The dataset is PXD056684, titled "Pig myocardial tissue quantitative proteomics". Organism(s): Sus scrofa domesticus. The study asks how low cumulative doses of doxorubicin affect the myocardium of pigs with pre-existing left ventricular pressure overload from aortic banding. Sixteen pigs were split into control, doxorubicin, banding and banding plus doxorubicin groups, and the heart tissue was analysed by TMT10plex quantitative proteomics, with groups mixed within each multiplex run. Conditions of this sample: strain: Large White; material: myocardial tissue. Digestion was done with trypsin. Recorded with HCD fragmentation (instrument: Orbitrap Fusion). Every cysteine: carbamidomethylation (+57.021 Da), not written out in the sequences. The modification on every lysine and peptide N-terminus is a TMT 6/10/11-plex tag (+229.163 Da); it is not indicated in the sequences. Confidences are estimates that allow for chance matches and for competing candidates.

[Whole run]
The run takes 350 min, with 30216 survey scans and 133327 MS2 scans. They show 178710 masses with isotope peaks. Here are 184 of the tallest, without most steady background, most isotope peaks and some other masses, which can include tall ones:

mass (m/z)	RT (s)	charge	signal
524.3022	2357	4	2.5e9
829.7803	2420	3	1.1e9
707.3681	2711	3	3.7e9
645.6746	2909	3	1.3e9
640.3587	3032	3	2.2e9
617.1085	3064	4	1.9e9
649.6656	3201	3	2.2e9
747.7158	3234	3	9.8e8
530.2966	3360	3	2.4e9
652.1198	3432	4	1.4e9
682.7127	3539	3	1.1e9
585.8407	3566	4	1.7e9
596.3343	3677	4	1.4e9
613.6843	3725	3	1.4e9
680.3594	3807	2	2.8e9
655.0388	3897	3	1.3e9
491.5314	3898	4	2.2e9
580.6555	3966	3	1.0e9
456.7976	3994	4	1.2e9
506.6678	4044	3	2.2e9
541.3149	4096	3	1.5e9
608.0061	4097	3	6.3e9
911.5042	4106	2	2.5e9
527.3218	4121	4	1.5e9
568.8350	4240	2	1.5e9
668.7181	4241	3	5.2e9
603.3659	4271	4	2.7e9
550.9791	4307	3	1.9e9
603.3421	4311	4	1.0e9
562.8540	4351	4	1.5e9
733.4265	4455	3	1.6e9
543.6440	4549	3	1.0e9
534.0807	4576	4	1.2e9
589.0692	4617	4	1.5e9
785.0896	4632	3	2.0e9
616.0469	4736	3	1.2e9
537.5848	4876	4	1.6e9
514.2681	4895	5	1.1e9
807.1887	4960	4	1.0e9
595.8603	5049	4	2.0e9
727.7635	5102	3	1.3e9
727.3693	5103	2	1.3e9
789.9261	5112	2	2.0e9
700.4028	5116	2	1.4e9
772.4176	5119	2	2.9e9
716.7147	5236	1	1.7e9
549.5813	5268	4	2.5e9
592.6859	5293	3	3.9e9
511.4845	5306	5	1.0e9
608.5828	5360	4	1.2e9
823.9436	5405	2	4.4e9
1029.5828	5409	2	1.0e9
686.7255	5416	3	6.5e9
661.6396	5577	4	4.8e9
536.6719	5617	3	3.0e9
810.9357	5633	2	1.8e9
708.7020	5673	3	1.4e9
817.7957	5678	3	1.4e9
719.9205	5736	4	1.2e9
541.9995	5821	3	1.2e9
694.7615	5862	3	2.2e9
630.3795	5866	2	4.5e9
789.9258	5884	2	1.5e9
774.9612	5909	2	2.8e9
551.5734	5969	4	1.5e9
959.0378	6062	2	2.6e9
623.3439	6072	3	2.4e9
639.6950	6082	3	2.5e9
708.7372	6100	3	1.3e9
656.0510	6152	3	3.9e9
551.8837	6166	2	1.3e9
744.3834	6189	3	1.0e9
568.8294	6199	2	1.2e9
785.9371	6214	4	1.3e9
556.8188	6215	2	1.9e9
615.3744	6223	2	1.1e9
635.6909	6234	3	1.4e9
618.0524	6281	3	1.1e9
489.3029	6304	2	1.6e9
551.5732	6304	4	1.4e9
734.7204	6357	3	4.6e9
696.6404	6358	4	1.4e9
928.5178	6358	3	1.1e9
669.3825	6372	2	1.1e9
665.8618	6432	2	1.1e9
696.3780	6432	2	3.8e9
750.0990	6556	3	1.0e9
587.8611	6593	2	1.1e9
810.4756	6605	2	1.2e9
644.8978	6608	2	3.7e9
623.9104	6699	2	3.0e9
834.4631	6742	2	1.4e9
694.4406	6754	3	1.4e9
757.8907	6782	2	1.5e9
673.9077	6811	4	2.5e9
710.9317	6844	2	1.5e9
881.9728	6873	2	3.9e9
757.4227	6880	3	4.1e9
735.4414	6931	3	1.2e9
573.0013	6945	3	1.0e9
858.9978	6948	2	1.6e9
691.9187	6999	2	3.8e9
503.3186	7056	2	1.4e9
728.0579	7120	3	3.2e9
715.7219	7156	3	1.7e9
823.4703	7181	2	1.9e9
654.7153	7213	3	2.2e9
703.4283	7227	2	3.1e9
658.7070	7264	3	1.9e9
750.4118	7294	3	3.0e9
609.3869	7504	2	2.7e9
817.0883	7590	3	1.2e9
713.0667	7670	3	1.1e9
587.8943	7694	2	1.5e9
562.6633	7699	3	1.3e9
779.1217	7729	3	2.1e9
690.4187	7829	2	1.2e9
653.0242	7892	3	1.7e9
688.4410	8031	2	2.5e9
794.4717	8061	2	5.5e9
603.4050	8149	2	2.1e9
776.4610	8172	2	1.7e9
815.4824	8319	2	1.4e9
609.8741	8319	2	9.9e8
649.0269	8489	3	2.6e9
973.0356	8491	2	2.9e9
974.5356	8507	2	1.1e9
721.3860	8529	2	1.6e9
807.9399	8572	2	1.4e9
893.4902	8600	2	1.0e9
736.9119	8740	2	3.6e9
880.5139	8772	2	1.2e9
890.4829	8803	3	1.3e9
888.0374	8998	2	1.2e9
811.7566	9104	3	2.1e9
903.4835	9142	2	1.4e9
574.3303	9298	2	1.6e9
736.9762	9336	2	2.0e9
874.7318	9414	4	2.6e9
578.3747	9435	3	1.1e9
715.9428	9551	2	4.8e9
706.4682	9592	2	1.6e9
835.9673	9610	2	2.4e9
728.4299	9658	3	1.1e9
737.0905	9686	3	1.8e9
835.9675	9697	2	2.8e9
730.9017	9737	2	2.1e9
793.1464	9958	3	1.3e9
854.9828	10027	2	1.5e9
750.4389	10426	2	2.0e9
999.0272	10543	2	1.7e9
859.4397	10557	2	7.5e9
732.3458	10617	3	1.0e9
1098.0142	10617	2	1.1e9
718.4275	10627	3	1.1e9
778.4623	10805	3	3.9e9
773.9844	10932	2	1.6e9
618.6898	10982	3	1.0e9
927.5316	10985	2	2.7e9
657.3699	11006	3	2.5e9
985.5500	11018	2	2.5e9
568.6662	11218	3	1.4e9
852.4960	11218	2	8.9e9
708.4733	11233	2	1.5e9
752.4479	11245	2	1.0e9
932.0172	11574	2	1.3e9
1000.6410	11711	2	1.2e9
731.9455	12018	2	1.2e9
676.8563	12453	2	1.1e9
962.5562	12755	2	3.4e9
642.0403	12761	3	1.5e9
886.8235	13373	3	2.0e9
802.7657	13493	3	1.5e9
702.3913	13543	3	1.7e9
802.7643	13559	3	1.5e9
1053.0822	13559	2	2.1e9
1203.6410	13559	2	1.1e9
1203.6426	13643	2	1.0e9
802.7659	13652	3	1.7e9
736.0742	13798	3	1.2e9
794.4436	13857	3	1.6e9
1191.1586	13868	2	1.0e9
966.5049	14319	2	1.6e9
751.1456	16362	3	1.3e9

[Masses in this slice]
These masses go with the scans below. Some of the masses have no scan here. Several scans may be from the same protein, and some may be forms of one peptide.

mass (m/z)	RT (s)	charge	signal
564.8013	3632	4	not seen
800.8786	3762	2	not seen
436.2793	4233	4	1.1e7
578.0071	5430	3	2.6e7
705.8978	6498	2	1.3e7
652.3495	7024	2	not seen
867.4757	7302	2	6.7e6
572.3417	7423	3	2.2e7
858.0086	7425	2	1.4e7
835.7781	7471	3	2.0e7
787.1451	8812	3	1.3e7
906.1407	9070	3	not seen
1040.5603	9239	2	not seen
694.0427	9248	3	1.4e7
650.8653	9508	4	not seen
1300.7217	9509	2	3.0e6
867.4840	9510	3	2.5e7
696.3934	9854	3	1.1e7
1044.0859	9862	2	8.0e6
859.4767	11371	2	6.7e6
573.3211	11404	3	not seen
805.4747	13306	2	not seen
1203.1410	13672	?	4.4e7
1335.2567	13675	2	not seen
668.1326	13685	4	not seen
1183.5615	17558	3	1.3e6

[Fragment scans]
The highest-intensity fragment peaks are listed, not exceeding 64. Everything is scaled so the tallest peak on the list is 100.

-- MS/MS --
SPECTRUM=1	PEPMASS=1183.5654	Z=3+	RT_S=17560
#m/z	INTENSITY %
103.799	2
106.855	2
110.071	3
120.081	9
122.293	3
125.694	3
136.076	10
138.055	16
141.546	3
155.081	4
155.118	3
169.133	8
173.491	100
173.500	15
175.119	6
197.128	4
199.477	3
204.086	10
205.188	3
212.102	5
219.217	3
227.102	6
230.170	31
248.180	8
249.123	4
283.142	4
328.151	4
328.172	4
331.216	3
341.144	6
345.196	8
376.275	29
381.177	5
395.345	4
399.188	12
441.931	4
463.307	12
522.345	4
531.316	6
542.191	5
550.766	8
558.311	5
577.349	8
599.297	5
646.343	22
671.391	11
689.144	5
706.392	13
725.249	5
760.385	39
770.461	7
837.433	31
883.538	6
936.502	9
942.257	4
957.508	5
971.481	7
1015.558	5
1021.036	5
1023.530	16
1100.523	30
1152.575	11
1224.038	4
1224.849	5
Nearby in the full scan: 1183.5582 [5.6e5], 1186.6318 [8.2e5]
Peptide: GMLDNPNEPVSDLSYFDCIESVMENSK, 90%
From: Talin 2 (TLN2, A0A8D1AWZ4)
Interpreted peaks: y1 = 376.28, y2 = 463.31, y3 = 577.35, y4 = 706.39, y5 = 837.43, y6 = 936.50, y7 = 1023.53, y8 = 1152.58, b3 = 531.32, b4 = 646.34, b5 = 760.39, b7 = 971.48, b8 = 1100.52, internal-PNE = 341.14, internal-PVSD = 399.19, imm. F = 120.08, imm. Y = 136.08, tag ion = 230.17

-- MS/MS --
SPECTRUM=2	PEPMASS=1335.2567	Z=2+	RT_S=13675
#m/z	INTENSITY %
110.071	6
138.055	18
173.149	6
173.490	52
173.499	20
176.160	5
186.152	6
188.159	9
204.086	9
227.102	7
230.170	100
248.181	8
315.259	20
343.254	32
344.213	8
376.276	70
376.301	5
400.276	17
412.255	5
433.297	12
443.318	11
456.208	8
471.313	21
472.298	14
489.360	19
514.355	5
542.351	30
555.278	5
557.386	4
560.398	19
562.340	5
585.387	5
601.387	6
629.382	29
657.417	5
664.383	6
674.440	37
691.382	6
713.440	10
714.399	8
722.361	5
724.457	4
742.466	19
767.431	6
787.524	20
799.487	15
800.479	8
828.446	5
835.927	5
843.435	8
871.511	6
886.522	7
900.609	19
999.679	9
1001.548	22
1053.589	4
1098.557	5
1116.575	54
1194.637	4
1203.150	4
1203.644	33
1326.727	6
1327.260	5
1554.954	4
Peptide: LGAASLGSDDPETQVVLINAIK, 99%
From: Talin 2 (TLN2, A0A8D1AWZ4)
Interpreted peaks: y1 = 376.28, y2 = 489.36, y3 = 560.40, y4 = 674.44, y5 = 787.52, y6 = 900.61, y7 = 999.68, b1 = 343.25, b2 = 400.28, b3 = 471.31, b4 = 542.35, b5 = 629.38, b6 = 742.47, b7 = 799.49, b8 = 886.52, b9 = 1001.55, b10 = 1116.58, y4-NH3 = 657.42, b6-H2O = 724.46, b10-H2O = 1098.56, a1 = 315.26, a3 = 443.32, a4 = 514.36, a5 = 601.39, internal-PE = 227.10, internal-LINA = 412.26, internal-PETQ = 456.21, internal-PETQV = 555.28, tag ion = 230.17
Probable co-eluting peptide: LELQSALEEAEASLEHEEGK, charge 2, m/z 1335.70; its peaks: y2 = 433.30, b2 = 472.30, y3 = 562.34, y4 = 691.38, b4 = 713.44, y5 = 828.45, b6 = 871.51

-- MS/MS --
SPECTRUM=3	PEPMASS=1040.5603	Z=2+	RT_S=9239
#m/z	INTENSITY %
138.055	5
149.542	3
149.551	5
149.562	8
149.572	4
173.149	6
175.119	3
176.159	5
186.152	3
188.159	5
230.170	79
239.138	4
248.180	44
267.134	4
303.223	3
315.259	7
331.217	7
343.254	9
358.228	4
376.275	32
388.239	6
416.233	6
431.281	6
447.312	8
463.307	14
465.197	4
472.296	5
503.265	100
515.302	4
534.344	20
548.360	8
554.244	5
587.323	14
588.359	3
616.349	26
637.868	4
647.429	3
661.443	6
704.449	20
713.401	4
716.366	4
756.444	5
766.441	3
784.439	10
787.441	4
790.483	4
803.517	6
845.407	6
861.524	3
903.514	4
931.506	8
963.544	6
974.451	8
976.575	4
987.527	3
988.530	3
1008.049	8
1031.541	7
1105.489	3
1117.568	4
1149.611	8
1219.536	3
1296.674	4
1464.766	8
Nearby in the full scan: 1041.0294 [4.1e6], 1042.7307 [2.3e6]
Peptide: TGDLPAFGECVGIASK, 99%
From: Talin 2 (TLN2, A0A8D1AWZ4)
Interpreted peaks: y1 = 376.28, y2 = 463.31, y3 = 534.34, y4 = 647.43, y5 = 704.45, y6 = 803.52, y7 = 963.54, y9 = 1149.61, y10 = 1296.67, y12 = 1464.77, b1 = 331.22, b2 = 388.24, b3 = 503.27, b4 = 616.35, b5 = 713.40, b6 = 784.44, b7 = 931.51, b8 = 988.53, b9 = 1117.57, a1 = 303.22, a6 = 756.44, a7 = 903.51, tag ion = 230.17
Probable co-eluting peptide: LEDEEEMNAELTAK, charge 2, m/z 1040.53; its peaks: y2 = 447.31, b2 = 472.30, y3 = 548.36, b3 = 587.32, y4 = 661.44, b4 = 716.37, y5 = 790.48, b5 = 845.41, y6 = 861.52, b6 = 974.45, b7 = 1105.49, b8 = 1219.54

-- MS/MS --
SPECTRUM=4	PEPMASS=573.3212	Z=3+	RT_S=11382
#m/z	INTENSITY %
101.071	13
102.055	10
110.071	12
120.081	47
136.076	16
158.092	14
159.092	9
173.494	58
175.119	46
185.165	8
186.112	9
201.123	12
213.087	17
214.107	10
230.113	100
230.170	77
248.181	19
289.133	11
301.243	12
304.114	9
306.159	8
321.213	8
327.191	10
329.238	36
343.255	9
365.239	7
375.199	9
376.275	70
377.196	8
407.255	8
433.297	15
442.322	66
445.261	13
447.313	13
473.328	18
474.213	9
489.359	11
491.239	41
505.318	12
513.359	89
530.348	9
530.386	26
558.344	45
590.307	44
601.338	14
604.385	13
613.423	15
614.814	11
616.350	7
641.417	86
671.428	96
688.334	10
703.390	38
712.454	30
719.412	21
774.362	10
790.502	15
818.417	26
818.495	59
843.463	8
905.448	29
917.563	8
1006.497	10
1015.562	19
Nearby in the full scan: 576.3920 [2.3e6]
Peptide: VLAQATSDLVNAMR, 99%
From: Talin 2 (TLN2, A0A8D1AWZ4)
Interpreted peaks: y1 = 175.12, y2 = 306.16, y3 = 377.20, y4 = 491.24, y5 = 590.31, y6 = 703.39, y7 = 818.42, y8 = 905.45, y9 = 1006.50, b1 = 329.24, b2 = 442.32, b3 = 513.36, b4 = 641.42, b5 = 712.45, b8 = 1015.56, y1-NH3 = 158.09, y2-NH3 = 289.13, y4-NH3 = 474.21, a1 = 301.24, a4 = 613.42, internal-TSD = 304.11, imm. Q = 101.07, tag ion = 230.17

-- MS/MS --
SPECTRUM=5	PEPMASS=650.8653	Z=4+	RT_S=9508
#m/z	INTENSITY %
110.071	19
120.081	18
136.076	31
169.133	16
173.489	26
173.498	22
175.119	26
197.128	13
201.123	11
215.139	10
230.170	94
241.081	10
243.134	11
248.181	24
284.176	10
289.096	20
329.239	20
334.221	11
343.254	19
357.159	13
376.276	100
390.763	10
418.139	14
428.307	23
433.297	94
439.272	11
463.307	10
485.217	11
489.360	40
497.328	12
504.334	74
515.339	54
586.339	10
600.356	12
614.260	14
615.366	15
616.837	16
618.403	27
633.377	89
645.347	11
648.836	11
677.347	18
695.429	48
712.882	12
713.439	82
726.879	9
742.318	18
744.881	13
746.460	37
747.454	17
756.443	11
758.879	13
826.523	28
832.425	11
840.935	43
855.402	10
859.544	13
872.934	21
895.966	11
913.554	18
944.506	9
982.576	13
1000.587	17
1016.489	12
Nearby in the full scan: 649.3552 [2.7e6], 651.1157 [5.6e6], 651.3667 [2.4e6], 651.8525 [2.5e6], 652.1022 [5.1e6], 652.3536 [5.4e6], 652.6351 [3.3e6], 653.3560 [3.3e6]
Peptide: VVSPTISSPVCQEQLIEAGK, 99%
From: Talin 2 (TLN2, A0A8D1AWZ4)
Interpreted peaks: y1 = 376.28, y2 = 433.30, y3 = 504.33, y4 = 633.38, y5 = 746.46, y6 = 859.54, y15++ = 944.51, b1 = 329.24, b2 = 428.31, b3 = 515.34, b5 = 713.44, b6 = 826.52, b7 = 913.55, b8 = 1000.59, y4-H2O = 615.37, b3-H2O = 497.33, b5-H2O = 695.43, b8-H2O = 982.58, internal-PV-CO = 169.13, internal-PV = 197.13, internal-IS = 201.12, internal-TI = 215.14, internal-IE = 243.13, internal-CQ = 289.10, internal-PVC = 357.16, internal-CQE = 418.14, internal-PVCQ = 485.22, internal-PVCQE = 614.26, internal-PVCQEQ = 742.32, tag ion = 230.17

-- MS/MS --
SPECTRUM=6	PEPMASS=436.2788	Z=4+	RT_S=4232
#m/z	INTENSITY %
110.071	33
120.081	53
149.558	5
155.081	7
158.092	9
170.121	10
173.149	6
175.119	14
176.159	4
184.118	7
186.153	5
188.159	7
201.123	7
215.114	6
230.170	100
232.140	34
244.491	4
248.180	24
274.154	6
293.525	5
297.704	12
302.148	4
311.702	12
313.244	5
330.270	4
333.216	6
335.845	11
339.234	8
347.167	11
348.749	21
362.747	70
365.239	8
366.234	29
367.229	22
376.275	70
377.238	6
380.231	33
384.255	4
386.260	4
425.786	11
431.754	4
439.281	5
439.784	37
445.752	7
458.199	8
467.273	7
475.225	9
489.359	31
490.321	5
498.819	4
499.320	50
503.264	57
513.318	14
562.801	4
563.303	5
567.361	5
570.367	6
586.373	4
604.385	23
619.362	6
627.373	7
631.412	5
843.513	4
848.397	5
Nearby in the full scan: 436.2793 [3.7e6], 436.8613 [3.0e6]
Peptide: HKPGFLDLK, 99%
From: Talin 2 (TLN2, A0A8D1AWZ4)
Interpreted peaks: y1 = 376.28, y2 = 489.36, y3 = 604.39, b1 = 367.23, b1++ = 184.12, b2++ = 362.75, b4++ = 439.78, b4+++ = 293.53, b5++ = 513.32, b7++ = 627.37, y3-H2O = 586.37, a1 = 339.23, internal-PGF = 302.15, imm. H = 110.07, imm. F = 120.08, tag ion = 230.17

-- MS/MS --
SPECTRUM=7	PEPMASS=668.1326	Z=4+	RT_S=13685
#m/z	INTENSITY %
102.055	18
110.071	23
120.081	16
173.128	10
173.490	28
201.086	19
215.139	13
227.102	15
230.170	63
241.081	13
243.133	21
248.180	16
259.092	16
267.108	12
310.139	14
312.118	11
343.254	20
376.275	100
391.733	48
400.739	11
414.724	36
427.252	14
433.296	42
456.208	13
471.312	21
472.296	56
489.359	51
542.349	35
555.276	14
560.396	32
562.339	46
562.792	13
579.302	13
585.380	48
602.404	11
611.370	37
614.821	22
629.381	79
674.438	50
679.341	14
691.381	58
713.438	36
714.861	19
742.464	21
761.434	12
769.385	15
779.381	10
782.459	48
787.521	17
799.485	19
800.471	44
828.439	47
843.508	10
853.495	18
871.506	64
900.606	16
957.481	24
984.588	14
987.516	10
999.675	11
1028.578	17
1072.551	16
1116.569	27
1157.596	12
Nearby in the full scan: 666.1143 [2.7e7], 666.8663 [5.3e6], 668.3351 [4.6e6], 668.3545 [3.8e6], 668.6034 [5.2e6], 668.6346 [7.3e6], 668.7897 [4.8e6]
The same neutral mass as scan 2, at another charge and at about the same time. Recurring here: that scan's b10, y1, y2, y3, y4, y5, y6 and y7.
Peptide: LGAASLGSDDPETQVVLINAIK, 99%
From: Talin 2 (TLN2, A0A8D1AWZ4)
Interpreted peaks: y1 = 376.28, y2 = 489.36, y3 = 560.40, y4 = 674.44, y5 = 787.52, y6 = 900.61, y7 = 999.68, b1 = 343.25, b3 = 471.31, b4 = 542.35, b5 = 629.38, b6 = 742.46, b7 = 799.49, b10 = 1116.57, b5-H2O = 611.37, internal-PETQ = 456.21, internal-PETQV = 555.28, imm. E = 102.06, tag ion = 230.17
Probable co-eluting peptide: LELQSALEEAEASLEHEEGK, charge 4, m/z 668.35; its peaks: y2 = 433.30, b2 = 472.30, y3 = 562.34, b3 = 585.38, y4 = 691.38, b4 = 713.44, b5 = 800.47, y5 = 828.44, b6 = 871.51, y6 = 957.48, b7 = 984.59, y8 = 1157.60

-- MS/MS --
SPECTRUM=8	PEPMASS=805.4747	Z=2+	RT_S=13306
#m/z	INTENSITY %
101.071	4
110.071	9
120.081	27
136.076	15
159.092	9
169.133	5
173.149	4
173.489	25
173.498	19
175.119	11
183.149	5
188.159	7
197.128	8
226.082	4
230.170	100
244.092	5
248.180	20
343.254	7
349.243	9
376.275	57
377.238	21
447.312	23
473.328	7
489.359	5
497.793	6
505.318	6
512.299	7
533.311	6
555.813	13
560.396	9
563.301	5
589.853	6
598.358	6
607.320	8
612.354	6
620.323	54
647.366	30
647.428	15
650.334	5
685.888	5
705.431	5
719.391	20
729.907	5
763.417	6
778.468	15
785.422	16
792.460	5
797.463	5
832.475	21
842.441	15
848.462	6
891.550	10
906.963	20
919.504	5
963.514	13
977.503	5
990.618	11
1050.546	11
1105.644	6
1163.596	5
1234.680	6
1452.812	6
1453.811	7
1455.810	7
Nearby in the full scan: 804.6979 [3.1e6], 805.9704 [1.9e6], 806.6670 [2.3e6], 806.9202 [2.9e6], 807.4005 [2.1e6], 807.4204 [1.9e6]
Peptide: FQDVLMSLAK, 99%
From: Talin 2 (TLN2, A0A8D1AWZ4)
Interpreted peaks: y1 = 376.28, y2 = 447.31, y3 = 560.40, y4 = 647.43, y5 = 778.47, y6 = 891.55, y7 = 990.62, y8 = 1105.64, b1 = 377.24, b3 = 620.32, b4 = 719.39, b5 = 832.48, b6 = 963.51, b7 = 1050.55, a1 = 349.24, imm. Q = 101.07, imm. F = 120.08, tag ion = 230.17

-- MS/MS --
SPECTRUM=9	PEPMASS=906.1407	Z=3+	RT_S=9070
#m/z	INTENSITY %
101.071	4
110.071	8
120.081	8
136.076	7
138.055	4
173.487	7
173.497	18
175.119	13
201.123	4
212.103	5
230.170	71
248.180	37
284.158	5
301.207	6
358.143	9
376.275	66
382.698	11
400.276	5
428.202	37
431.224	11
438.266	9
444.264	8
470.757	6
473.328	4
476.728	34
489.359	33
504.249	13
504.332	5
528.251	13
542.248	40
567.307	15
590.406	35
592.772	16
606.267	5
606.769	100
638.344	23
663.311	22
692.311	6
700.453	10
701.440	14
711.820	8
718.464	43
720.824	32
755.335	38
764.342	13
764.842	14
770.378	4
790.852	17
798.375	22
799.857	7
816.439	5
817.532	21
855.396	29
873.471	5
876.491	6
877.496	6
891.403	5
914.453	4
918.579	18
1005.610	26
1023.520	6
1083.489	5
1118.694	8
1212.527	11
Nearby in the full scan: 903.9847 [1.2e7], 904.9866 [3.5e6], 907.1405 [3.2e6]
Peptide: AHEACGPMEIDSALSTVQTLK, 99%
From: Talin 2 (TLN2, A0A8D1AWZ4)
Interpreted peaks: y1 = 376.28, y2 = 489.36, y3 = 590.41, y4 = 718.46, y5 = 817.53, y6 = 918.58, y7 = 1005.61, y8 = 1118.69, b1 = 301.21, b2 = 438.27, b3 = 567.31, b3++ = 284.16, b4 = 638.34, b5 = 798.38, b6 = 855.40, b6++ = 428.20, b7++ = 476.73, b8 = 1083.49, b8++ = 542.25, b9 = 1212.53, b9++ = 606.77, b10++ = 663.31, b11++ = 720.82, b12++ = 764.34, b13++ = 799.86, y4-H2O = 700.45, y4-NH3 = 701.44, b11-H2O++ = 711.82, b12-H2O++ = 755.34, b13-H2O++ = 790.85, a5 = 770.38, internal-LS = 201.12, internal-PME = 358.14, imm. Q = 101.07, imm. H = 110.07, tag ion = 230.17, b12++ iso1 = 764.84

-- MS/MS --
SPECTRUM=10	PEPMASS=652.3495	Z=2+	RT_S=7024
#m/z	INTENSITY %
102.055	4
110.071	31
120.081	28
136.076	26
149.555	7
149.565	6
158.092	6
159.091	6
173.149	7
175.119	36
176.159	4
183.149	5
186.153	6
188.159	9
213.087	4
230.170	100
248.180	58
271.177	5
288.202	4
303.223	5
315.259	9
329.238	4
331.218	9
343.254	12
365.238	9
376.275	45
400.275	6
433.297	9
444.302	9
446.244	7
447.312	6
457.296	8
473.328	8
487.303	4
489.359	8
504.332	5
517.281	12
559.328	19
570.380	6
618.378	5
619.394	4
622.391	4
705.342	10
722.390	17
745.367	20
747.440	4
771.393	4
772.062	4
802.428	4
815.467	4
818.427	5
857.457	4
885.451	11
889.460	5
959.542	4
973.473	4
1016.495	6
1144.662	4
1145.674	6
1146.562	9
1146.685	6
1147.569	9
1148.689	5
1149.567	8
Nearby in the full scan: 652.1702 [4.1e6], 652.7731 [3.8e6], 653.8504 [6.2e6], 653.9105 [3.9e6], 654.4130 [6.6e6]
Peptide: TLDYYMLR, 99%
From: Talin 2 (TLN2, A0A8D1AWZ4)
Interpreted peaks: y1 = 175.12, y2 = 288.20, y5 = 745.37, y7 = 973.47, b1 = 331.22, b2 = 444.30, b3 = 559.33, b4 = 722.39, b5 = 885.45, b6 = 1016.50, y1-NH3 = 158.09, y2-NH3 = 271.18, a1 = 303.22, a5 = 857.46, imm. Y = 136.08, tag ion = 230.17

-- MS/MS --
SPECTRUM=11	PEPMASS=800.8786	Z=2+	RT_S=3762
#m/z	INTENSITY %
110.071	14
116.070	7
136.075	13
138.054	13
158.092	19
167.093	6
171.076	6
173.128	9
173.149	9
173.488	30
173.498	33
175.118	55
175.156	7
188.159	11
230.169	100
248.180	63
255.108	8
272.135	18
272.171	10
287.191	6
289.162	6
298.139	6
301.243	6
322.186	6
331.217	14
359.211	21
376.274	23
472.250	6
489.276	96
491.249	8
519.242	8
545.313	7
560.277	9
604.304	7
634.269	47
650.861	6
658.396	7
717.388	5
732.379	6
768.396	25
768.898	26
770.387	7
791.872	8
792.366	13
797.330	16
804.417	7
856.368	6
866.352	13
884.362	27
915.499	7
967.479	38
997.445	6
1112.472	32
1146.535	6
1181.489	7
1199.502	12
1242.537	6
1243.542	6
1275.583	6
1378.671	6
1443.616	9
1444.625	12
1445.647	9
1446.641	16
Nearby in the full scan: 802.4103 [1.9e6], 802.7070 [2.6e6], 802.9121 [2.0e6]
Peptide: ECDYSIDSINR, 99%
From: Talin 2 (TLN2, A0A8D1AWZ4)
Interpreted peaks: y1 = 175.12, y2 = 289.16, y4 = 489.28, y5 = 604.30, y6 = 717.39, y7 = 804.42, y8 = 967.48, y10 = 1242.54, b1 = 359.21, b2 = 519.24, b3 = 634.27, b4 = 797.33, b5 = 884.36, b6 = 997.45, b7 = 1112.47, b8 = 1199.50, y1-NH3 = 158.09, y2-NH3 = 272.14, y4-NH3 = 472.25, b5-H2O = 866.35, b8-H2O = 1181.49, a1 = 331.22, a2 = 491.25, a5 = 856.37, precursor-H2O++ = 791.87, precursor-NH3++ = 792.37, imm. Y = 136.08, tag ion = 230.17, y10 iso1 = 1243.54

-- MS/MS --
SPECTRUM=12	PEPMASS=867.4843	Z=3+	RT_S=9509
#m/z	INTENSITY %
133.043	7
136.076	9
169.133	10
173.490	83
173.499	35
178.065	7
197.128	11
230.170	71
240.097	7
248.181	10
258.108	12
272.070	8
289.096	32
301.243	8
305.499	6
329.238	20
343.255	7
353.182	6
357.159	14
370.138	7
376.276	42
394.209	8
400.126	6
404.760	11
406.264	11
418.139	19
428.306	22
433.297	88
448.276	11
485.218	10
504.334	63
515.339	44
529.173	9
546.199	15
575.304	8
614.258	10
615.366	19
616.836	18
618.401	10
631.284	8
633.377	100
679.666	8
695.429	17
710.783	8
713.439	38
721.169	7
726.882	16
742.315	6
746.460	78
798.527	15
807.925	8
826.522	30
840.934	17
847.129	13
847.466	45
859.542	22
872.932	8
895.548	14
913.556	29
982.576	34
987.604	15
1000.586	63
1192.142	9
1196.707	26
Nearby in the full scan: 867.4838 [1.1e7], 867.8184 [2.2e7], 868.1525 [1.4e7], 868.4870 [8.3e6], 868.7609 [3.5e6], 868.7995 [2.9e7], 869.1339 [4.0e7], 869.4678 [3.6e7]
Same neutral mass as scan 5, in a different charge state and at about the same time. Recurring here: that scan's b7, b8, y1, y2, y3, y4, y5 and y6.
Peptide: VVSPTISSPVCQEQLIEAGK, 99%
From: Talin 2 (TLN2, A0A8D1AWZ4)
Interpreted peaks: y1 = 376.28, y2 = 433.30, y3 = 504.33, y4 = 633.38, y5 = 746.46, y6 = 859.54, y7 = 987.60, b1 = 329.24, b2 = 428.31, b3 = 515.34, b5 = 713.44, b6 = 826.52, b7 = 913.56, b8 = 1000.59, b10 = 1196.71, y4-H2O = 615.37, b5-H2O = 695.43, b7-H2O = 895.55, b8-H2O = 982.58, a1 = 301.24, a6 = 798.53, internal-PV-CO = 169.13, internal-PV = 197.13, internal-QE-H2O = 240.10, internal-QE = 258.11, internal-CQ = 289.10, internal-PVC = 357.16, internal-CQE-H2O = 400.13, internal-CQE = 418.14, internal-PVCQ = 485.22, internal-CQEQ = 546.20, internal-PVCQE = 614.26, internal-PVCQEQ = 742.32, imm. C(cam) = 133.04, tag ion = 230.17

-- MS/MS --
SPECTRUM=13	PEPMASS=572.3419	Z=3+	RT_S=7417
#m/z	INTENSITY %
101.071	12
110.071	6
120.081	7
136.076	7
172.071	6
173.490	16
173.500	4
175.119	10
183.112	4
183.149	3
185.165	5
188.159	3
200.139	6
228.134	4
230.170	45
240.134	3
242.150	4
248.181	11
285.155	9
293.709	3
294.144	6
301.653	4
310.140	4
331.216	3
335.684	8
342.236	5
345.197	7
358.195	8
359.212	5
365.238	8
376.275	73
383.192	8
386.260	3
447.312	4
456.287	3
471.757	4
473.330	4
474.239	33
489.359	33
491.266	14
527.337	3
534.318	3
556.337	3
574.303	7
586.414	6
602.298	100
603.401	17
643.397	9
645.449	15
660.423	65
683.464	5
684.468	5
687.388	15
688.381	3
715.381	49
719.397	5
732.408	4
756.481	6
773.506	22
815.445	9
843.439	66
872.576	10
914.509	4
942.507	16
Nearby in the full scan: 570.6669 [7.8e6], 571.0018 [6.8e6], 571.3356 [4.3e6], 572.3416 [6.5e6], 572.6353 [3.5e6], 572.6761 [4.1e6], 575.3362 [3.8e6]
Peptide: EDQIQVIGNLK, 99%
From: Talin 2 (TLN2, A0A8D1AWZ4)
Interpreted peaks: y1 = 376.28, y2 = 489.36, y3 = 603.40, y4 = 660.42, y5 = 773.51, y6 = 872.58, b1 = 359.21, b2 = 474.24, b3 = 602.30, b4 = 715.38, b5 = 843.44, b6 = 942.51, y4-NH3 = 643.40, y5-NH3 = 756.48, a1 = 331.22, a3 = 574.30, a4 = 687.39, a5 = 815.45, a6 = 914.51, internal-GN = 172.07, internal-QV-CO = 200.14, internal-QV = 228.13, internal-QI = 242.15, internal-IGN = 285.16, imm. Q = 101.07, tag ion = 230.17

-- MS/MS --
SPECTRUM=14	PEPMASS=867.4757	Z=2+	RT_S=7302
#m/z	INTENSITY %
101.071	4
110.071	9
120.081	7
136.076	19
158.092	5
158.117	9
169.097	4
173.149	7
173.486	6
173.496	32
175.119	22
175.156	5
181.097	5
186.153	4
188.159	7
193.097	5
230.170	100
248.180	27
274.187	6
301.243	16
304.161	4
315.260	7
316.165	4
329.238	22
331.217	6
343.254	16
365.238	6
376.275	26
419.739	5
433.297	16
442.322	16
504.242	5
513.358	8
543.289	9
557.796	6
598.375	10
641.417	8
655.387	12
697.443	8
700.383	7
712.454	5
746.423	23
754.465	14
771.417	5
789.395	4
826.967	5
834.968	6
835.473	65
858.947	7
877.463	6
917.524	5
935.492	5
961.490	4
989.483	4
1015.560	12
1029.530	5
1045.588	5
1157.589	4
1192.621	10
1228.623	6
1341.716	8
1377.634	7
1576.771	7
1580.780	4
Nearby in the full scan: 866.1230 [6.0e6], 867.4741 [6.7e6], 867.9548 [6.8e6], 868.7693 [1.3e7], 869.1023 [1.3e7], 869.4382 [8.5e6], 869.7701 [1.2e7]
Against scan 4, this peptide measures about 16.00 Da heavier. Recurring here: scan 4's b1, b2, b3, b4, b5, b8 and y1.
Peptide: VLAQATSDLVNAM[Oxidation]R, 99%
From: Talin 2 (TLN2, A0A8D1AWZ4)
Interpreted peaks: y1 = 175.12, b1 = 329.24, b2 = 442.32, b3 = 513.36, b4 = 641.42, b5 = 712.45, b8 = 1015.56, y1-NH3 = 158.09, y6-CH4SO = 655.39, y10-CH4SO = 1029.53, y11-CH4SO = 1157.59, y12-CH4SO = 1228.62, y13-CH4SO = 1341.72, a1 = 301.24, precursor-CH4SO++ = 835.47, imm. Q = 101.07, tag ion = 230.17

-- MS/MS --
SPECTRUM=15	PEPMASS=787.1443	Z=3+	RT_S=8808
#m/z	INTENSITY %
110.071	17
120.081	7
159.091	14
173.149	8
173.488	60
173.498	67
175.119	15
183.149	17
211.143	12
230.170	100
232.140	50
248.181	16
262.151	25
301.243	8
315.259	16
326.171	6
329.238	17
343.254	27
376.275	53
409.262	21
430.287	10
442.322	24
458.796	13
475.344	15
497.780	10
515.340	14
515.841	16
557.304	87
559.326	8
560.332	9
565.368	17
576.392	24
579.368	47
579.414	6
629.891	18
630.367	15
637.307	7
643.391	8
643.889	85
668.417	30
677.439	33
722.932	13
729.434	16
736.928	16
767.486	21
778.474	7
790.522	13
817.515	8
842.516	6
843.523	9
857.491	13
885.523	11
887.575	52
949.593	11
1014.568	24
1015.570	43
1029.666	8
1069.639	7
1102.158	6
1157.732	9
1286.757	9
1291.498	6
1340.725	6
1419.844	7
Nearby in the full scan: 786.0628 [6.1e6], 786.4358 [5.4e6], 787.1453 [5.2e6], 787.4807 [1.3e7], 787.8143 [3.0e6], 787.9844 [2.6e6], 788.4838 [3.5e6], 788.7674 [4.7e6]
Peptide: TKEVLQEWPLTTVK, 99%
From: Talin 2 (TLN2, A0A8D1AWZ4)
Interpreted peaks: y1 = 376.28, y2 = 475.34, y3 = 576.39, y4 = 677.44, y5 = 790.52, y6 = 887.58, b3 = 817.52, b3++ = 409.26, b4++ = 458.80, b5 = 1029.67, b5++ = 515.34, b6 = 1157.73, b6++ = 579.37, b7++ = 643.89, b8++ = 736.93, imm. W = 159.09, tag ion = 230.17, b5++ iso1 = 515.84
Probable co-eluting peptide: LSEAVLGDPLDGR, charge 2, m/z 785.93; its peaks: y1 = 175.12, y2 = 232.14, b2 = 430.29, y5 = 557.30, b3 = 559.33, b4 = 630.37, b5 = 729.43, b6 = 842.52, b8 = 1014.57

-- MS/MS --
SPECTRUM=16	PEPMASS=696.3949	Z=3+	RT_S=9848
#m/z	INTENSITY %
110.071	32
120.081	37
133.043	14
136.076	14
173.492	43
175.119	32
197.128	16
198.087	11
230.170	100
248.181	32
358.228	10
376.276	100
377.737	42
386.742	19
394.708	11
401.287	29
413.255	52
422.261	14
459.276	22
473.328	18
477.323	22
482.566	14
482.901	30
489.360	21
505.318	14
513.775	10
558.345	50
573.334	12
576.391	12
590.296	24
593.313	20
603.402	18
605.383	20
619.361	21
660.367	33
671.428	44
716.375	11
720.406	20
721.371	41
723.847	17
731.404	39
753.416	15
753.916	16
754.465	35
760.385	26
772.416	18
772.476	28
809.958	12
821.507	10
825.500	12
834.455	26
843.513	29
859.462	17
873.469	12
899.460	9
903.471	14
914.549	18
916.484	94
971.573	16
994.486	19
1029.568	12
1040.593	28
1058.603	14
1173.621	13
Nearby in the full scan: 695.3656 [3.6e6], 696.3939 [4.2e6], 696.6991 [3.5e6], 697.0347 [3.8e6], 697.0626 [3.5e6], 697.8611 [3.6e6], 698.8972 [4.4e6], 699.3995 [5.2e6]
Peptide: QTVLTAAGSIGQASGDLLR, 99%
From: Talin 2 (TLN2, A0A8D1AWZ4)
Interpreted peaks: y1 = 175.12, y3 = 401.29, y5 = 573.33, y6 = 660.37, y7 = 731.40, y8 = 859.46, y9 = 916.48, y10 = 1029.57, y12 = 1173.62, b1 = 358.23, b2 = 459.28, b3 = 558.35, b4 = 671.43, b5 = 772.48, b6 = 843.51, b7 = 914.55, b8 = 971.57, b9 = 1058.60, y9-NH3 = 899.46, b5-H2O = 754.47, b6-H2O = 825.50, b9-H2O = 1040.59, tag ion = 230.17

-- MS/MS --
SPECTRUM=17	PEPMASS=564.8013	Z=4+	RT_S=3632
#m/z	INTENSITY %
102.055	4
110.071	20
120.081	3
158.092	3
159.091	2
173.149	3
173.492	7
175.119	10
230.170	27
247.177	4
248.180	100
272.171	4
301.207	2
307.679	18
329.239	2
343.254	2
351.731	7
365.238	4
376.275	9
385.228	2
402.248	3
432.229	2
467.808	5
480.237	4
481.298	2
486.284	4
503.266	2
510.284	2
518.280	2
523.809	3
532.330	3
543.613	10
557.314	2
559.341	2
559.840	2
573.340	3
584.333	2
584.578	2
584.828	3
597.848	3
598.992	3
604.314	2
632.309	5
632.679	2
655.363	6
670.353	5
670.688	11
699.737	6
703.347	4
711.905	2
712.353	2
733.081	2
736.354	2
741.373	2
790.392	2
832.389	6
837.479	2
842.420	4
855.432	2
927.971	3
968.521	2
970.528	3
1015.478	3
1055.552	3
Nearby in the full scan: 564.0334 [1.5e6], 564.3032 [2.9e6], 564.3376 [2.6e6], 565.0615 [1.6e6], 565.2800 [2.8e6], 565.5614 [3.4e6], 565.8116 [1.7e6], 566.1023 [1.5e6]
Peptide: SDAEAEIDMENSKK isolated at M+2, 90%
From: Talin 2 (TLN2, A0A8D1AWZ4)
Interpreted peaks: y1 = 376.28, y4++ = 467.81, y5++ = 532.33, y6++ = 597.85, y7++ = 655.36, y8++ = 711.91, b2 = 432.23, b3 = 503.27, b4 = 632.31, b5 = 703.35, b6 = 832.39, a4 = 604.31, imm. E = 102.06, tag ion = 230.17

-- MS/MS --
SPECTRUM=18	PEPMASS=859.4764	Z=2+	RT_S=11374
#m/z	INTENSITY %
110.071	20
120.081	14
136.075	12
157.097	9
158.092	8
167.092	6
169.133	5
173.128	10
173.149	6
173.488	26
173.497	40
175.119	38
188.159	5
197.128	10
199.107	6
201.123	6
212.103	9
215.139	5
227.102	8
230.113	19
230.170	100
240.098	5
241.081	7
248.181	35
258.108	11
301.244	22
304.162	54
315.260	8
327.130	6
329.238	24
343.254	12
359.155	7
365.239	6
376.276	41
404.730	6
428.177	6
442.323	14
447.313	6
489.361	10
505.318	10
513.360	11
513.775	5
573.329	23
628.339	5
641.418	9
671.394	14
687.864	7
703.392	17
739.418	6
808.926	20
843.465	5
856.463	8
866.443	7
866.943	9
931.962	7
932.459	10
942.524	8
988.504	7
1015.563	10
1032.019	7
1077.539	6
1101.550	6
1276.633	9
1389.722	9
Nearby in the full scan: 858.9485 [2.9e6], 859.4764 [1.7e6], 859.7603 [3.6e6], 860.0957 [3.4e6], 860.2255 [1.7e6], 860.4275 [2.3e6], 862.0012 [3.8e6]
The same neutral mass as scan 4, at another charge and at about the same time. Shared peaks include that scan's b1, b2, b3, b4, b8, y1 and y6.
Peptide: VLAQATSDLVNAMR, 90%
From: Talin 2 (TLN2, A0A8D1AWZ4)
Interpreted peaks: y1 = 175.12, y6 = 703.39, y10 = 1077.54, y12 = 1276.63, y13 = 1389.72, b1 = 329.24, b2 = 442.32, b3 = 513.36, b4 = 641.42, b8 = 1015.56, y1-NH3 = 158.09, a1 = 301.24, tag ion = 230.17

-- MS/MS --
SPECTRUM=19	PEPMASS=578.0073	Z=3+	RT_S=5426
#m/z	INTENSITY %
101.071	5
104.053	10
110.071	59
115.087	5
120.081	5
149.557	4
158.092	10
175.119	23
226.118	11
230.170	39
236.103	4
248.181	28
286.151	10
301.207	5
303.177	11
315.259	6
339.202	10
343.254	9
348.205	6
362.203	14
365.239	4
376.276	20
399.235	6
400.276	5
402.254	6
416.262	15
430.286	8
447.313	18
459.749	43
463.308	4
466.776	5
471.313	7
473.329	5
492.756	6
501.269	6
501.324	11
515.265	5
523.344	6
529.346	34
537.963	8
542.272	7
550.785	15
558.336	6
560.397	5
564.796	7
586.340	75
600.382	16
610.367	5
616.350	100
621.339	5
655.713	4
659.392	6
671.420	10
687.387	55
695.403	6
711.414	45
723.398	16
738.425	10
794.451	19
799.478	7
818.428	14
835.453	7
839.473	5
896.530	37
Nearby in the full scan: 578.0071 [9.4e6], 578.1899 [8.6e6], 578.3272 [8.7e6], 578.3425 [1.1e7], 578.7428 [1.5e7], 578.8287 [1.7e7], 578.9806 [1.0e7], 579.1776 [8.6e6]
Peptide: AVADHIPQLVQGVR, 99%
From: Talin 2 (TLN2, A0A8D1AWZ4)
Interpreted peaks: y1 = 175.12, y5 = 558.34, y6 = 671.42, y7 = 799.48, y8 = 896.53, b1 = 301.21, b2 = 400.28, b3 = 471.31, b4 = 586.34, b5 = 723.40, b5++ = 362.20, y1-NH3 = 158.09, a5 = 695.40, internal-IPQ = 339.20, internal-HIP = 348.21, imm. Q = 101.07, imm. H = 110.07, tag ion = 230.17

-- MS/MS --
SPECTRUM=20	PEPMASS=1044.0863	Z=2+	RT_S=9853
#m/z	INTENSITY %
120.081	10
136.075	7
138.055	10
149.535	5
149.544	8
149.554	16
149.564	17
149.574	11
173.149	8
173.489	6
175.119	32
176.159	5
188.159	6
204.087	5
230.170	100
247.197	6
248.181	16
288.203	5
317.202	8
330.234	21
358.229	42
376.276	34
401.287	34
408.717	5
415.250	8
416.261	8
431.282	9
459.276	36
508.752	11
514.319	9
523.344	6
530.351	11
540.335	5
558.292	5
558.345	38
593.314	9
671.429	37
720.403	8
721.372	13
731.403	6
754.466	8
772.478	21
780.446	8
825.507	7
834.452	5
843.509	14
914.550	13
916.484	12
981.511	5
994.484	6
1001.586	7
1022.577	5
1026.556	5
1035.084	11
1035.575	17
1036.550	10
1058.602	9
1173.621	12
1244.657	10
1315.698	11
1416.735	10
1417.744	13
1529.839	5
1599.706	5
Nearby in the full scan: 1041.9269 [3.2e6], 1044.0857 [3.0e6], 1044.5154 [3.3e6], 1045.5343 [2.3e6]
The same neutral mass as scan 16, at another charge and at about the same time. The peaks in common include scan 16's b6, b7, b9, y1, y3, y7, y9 and y12.
Peptide: QTVLTAAGSIGQASGDLLR, 99%
From: Talin 2 (TLN2, A0A8D1AWZ4)
Interpreted peaks: y1 = 175.12, y2 = 288.20, y3 = 401.29, y7 = 731.40, y9 = 916.48, y12 = 1173.62, y13 = 1244.66, y14 = 1315.70, y15 = 1416.74, y16 = 1529.84, b1 = 358.23, b2 = 459.28, b3 = 558.35, b4 = 671.43, b5 = 772.48, b6 = 843.51, b7 = 914.55, b9 = 1058.60, b3-H2O = 540.34, b5-H2O = 754.47, b6-H2O = 825.51, a1 = 330.23, a2 = 431.28, a3 = 530.35, precursor-H2O++ = 1035.08, precursor-NH3++ = 1035.58, tag ion = 230.17, y15 iso1 = 1417.74

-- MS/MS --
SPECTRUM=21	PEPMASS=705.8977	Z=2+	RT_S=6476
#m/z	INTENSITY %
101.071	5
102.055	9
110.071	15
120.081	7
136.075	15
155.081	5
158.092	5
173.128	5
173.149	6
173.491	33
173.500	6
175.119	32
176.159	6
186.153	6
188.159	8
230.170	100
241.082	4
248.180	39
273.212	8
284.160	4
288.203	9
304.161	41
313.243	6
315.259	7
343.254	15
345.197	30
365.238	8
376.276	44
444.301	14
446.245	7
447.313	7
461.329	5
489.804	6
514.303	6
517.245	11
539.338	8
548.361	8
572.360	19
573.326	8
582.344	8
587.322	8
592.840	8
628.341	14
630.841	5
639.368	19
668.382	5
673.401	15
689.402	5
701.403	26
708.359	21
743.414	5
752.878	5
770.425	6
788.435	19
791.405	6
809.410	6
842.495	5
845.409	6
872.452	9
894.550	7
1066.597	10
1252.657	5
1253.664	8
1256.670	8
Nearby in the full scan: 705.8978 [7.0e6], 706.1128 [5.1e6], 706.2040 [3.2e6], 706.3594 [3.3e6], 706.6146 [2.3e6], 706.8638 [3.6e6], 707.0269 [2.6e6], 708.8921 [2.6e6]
Peptide: N[Deamidated]GDILEYK, 99%
From: Talin 2 (TLN2, A0A8D1AWZ4)
Interpreted peaks: y1 = 376.28, y2 = 539.34, y3 = 668.38, y5 = 894.55, y7 = 1066.60, b1 = 345.20, b3 = 517.25, b5 = 743.41, b6 = 872.45, imm. E = 102.06, imm. Y = 136.08, tag ion = 230.17

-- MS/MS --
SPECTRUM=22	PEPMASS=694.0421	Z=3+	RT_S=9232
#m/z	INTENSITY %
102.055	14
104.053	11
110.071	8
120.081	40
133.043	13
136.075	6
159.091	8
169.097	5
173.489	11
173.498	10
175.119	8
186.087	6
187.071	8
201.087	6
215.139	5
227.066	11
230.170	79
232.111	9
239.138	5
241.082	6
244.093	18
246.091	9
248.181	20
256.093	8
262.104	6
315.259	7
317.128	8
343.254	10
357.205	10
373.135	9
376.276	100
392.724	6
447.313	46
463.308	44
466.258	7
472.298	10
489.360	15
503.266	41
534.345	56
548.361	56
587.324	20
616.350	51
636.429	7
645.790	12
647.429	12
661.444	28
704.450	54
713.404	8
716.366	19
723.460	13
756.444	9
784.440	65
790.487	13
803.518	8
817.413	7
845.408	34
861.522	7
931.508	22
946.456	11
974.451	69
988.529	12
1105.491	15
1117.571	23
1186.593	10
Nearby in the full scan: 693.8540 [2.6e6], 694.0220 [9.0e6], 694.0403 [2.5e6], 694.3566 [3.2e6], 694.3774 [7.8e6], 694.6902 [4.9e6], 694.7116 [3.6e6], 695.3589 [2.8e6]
Same neutral mass as scan 3, at another charge and at about the same time. The peaks in common include that scan's b8, b9, y1, y2, y3, y4, y5 and y6.
Peptide: TGDLPAFGECVGIASK, 99%
From: Talin 2 (TLN2, A0A8D1AWZ4)
Interpreted peaks: y1 = 376.28, y2 = 463.31, y3 = 534.35, y4 = 647.43, y5 = 704.45, y6 = 803.52, b3 = 503.27, b4 = 616.35, b5 = 713.40, b6 = 784.44, b7 = 931.51, b8 = 988.53, b9 = 1117.57, a6 = 756.44, internal-PA = 169.10, internal-GE = 187.07, internal-CVG = 317.13, imm. E = 102.06, imm. F = 120.08, imm. C(cam) = 133.04, tag ion = 230.17
Probable co-eluting peptide: LEDEEEMNAELTAK, charge 3, m/z 694.02; its peaks: y2 = 447.31, b2 = 472.30, y3 = 548.36, b3 = 587.32, y4 = 661.44, b4 = 716.37, y5 = 790.49, b5 = 845.41, y6 = 861.52, b6 = 974.45, b7 = 1105.49

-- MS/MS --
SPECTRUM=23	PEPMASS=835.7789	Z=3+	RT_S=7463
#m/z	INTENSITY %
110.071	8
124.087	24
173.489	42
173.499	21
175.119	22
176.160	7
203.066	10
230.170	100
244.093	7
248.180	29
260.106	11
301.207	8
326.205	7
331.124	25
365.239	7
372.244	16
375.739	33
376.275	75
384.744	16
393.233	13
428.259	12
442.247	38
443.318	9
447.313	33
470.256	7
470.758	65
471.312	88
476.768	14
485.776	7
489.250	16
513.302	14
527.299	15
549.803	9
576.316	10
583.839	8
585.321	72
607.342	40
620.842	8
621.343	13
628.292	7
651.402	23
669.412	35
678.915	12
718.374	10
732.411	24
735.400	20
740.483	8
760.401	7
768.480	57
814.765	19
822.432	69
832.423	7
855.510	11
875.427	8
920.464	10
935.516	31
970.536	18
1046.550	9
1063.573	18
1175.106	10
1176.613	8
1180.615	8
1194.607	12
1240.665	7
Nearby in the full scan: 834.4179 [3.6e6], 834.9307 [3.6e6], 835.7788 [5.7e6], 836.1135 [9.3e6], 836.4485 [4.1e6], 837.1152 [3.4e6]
Peptide: AAVPTVSDQAAAMQLSQCAK, 99%
From: Talin 2 (TLN2, A0A8D1AWZ4)
Interpreted peaks: y1 = 376.28, y2 = 447.31, y3 = 607.34, y4 = 735.40, y5 = 822.43, y6 = 935.52, y7 = 1063.57, y8 = 1194.61, b1 = 301.21, b2 = 372.24, b3 = 471.31, b5 = 669.41, b6 = 768.48, b7 = 855.51, b8 = 970.54, b11 = 1240.67, y4-NH3 = 718.37, y7-NH3 = 1046.55, y8-H2O = 1176.61, b5-H2O = 651.40, a3 = 443.32, a6 = 740.48, internal-SD = 203.07, internal-DQ = 244.09, internal-MQ = 260.11, internal-SDQ = 331.12, internal-PTVSDQ = 628.29, tag ion = 230.17

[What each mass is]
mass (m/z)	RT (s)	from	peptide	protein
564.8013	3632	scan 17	SDAEAEIDMENSKK isolated at M+2	TLN2
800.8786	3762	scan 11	ECDYSIDSINR	TLN2
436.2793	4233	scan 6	HKPGFLDLK	TLN2
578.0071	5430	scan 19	AVADHIPQLVQGVR	TLN2
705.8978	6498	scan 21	N[Deamidated]GDILEYK	TLN2
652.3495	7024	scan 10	TLDYYMLR	TLN2
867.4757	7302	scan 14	VLAQATSDLVNAM[Oxidation]R	TLN2
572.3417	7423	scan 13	EDQIQVIGNLK	TLN2
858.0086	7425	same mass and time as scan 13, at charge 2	EDQIQVIGNLK	TLN2
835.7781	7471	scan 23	AAVPTVSDQAAAMQLSQCAK	TLN2
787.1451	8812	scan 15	TKEVLQEWPLTTVK	TLN2
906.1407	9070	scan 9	AHEACGPMEIDSALSTVQTLK	TLN2
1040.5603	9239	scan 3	TGDLPAFGECVGIASK	TLN2
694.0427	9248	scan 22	TGDLPAFGECVGIASK	TLN2
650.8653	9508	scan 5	VVSPTISSPVCQEQLIEAGK	TLN2
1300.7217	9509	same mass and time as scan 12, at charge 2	VVSPTISSPVCQEQLIEAGK	TLN2
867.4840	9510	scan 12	VVSPTISSPVCQEQLIEAGK	TLN2
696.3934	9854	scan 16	QTVLTAAGSIGQASGDLLR	TLN2
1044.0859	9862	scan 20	QTVLTAAGSIGQASGDLLR	TLN2
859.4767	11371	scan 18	VLAQATSDLVNAMR	TLN2
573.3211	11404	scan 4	VLAQATSDLVNAMR	TLN2
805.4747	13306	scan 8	FQDVLMSLAK	TLN2
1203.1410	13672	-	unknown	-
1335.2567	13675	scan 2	LGAASLGSDDPETQVVLINAIK	TLN2
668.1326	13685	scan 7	LGAASLGSDDPETQVVLINAIK	TLN2
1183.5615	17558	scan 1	GMLDNPNEPVSDLSYFDCIESVMENSK	TLN2

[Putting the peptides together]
- Scans 1, 2, 3, 4, 5, 6, 7, 8, 9, 10, 11, 12, 13, 14, 15, 16, 17, 18, 19, 20, 21, 22 and 23: 17 peptides of Talin 2 (TLN2, A0A8D1AWZ4). These scans cover residues 69-84, 257-265, 347-360, 638-656, 667-676, 725-744, 831-858, 960-973, 1008-1027, 1043-1063, 1298-1308, 1377-1403, 1418-1433, 1662-1672 and 2065-2086 of its 2542 residues.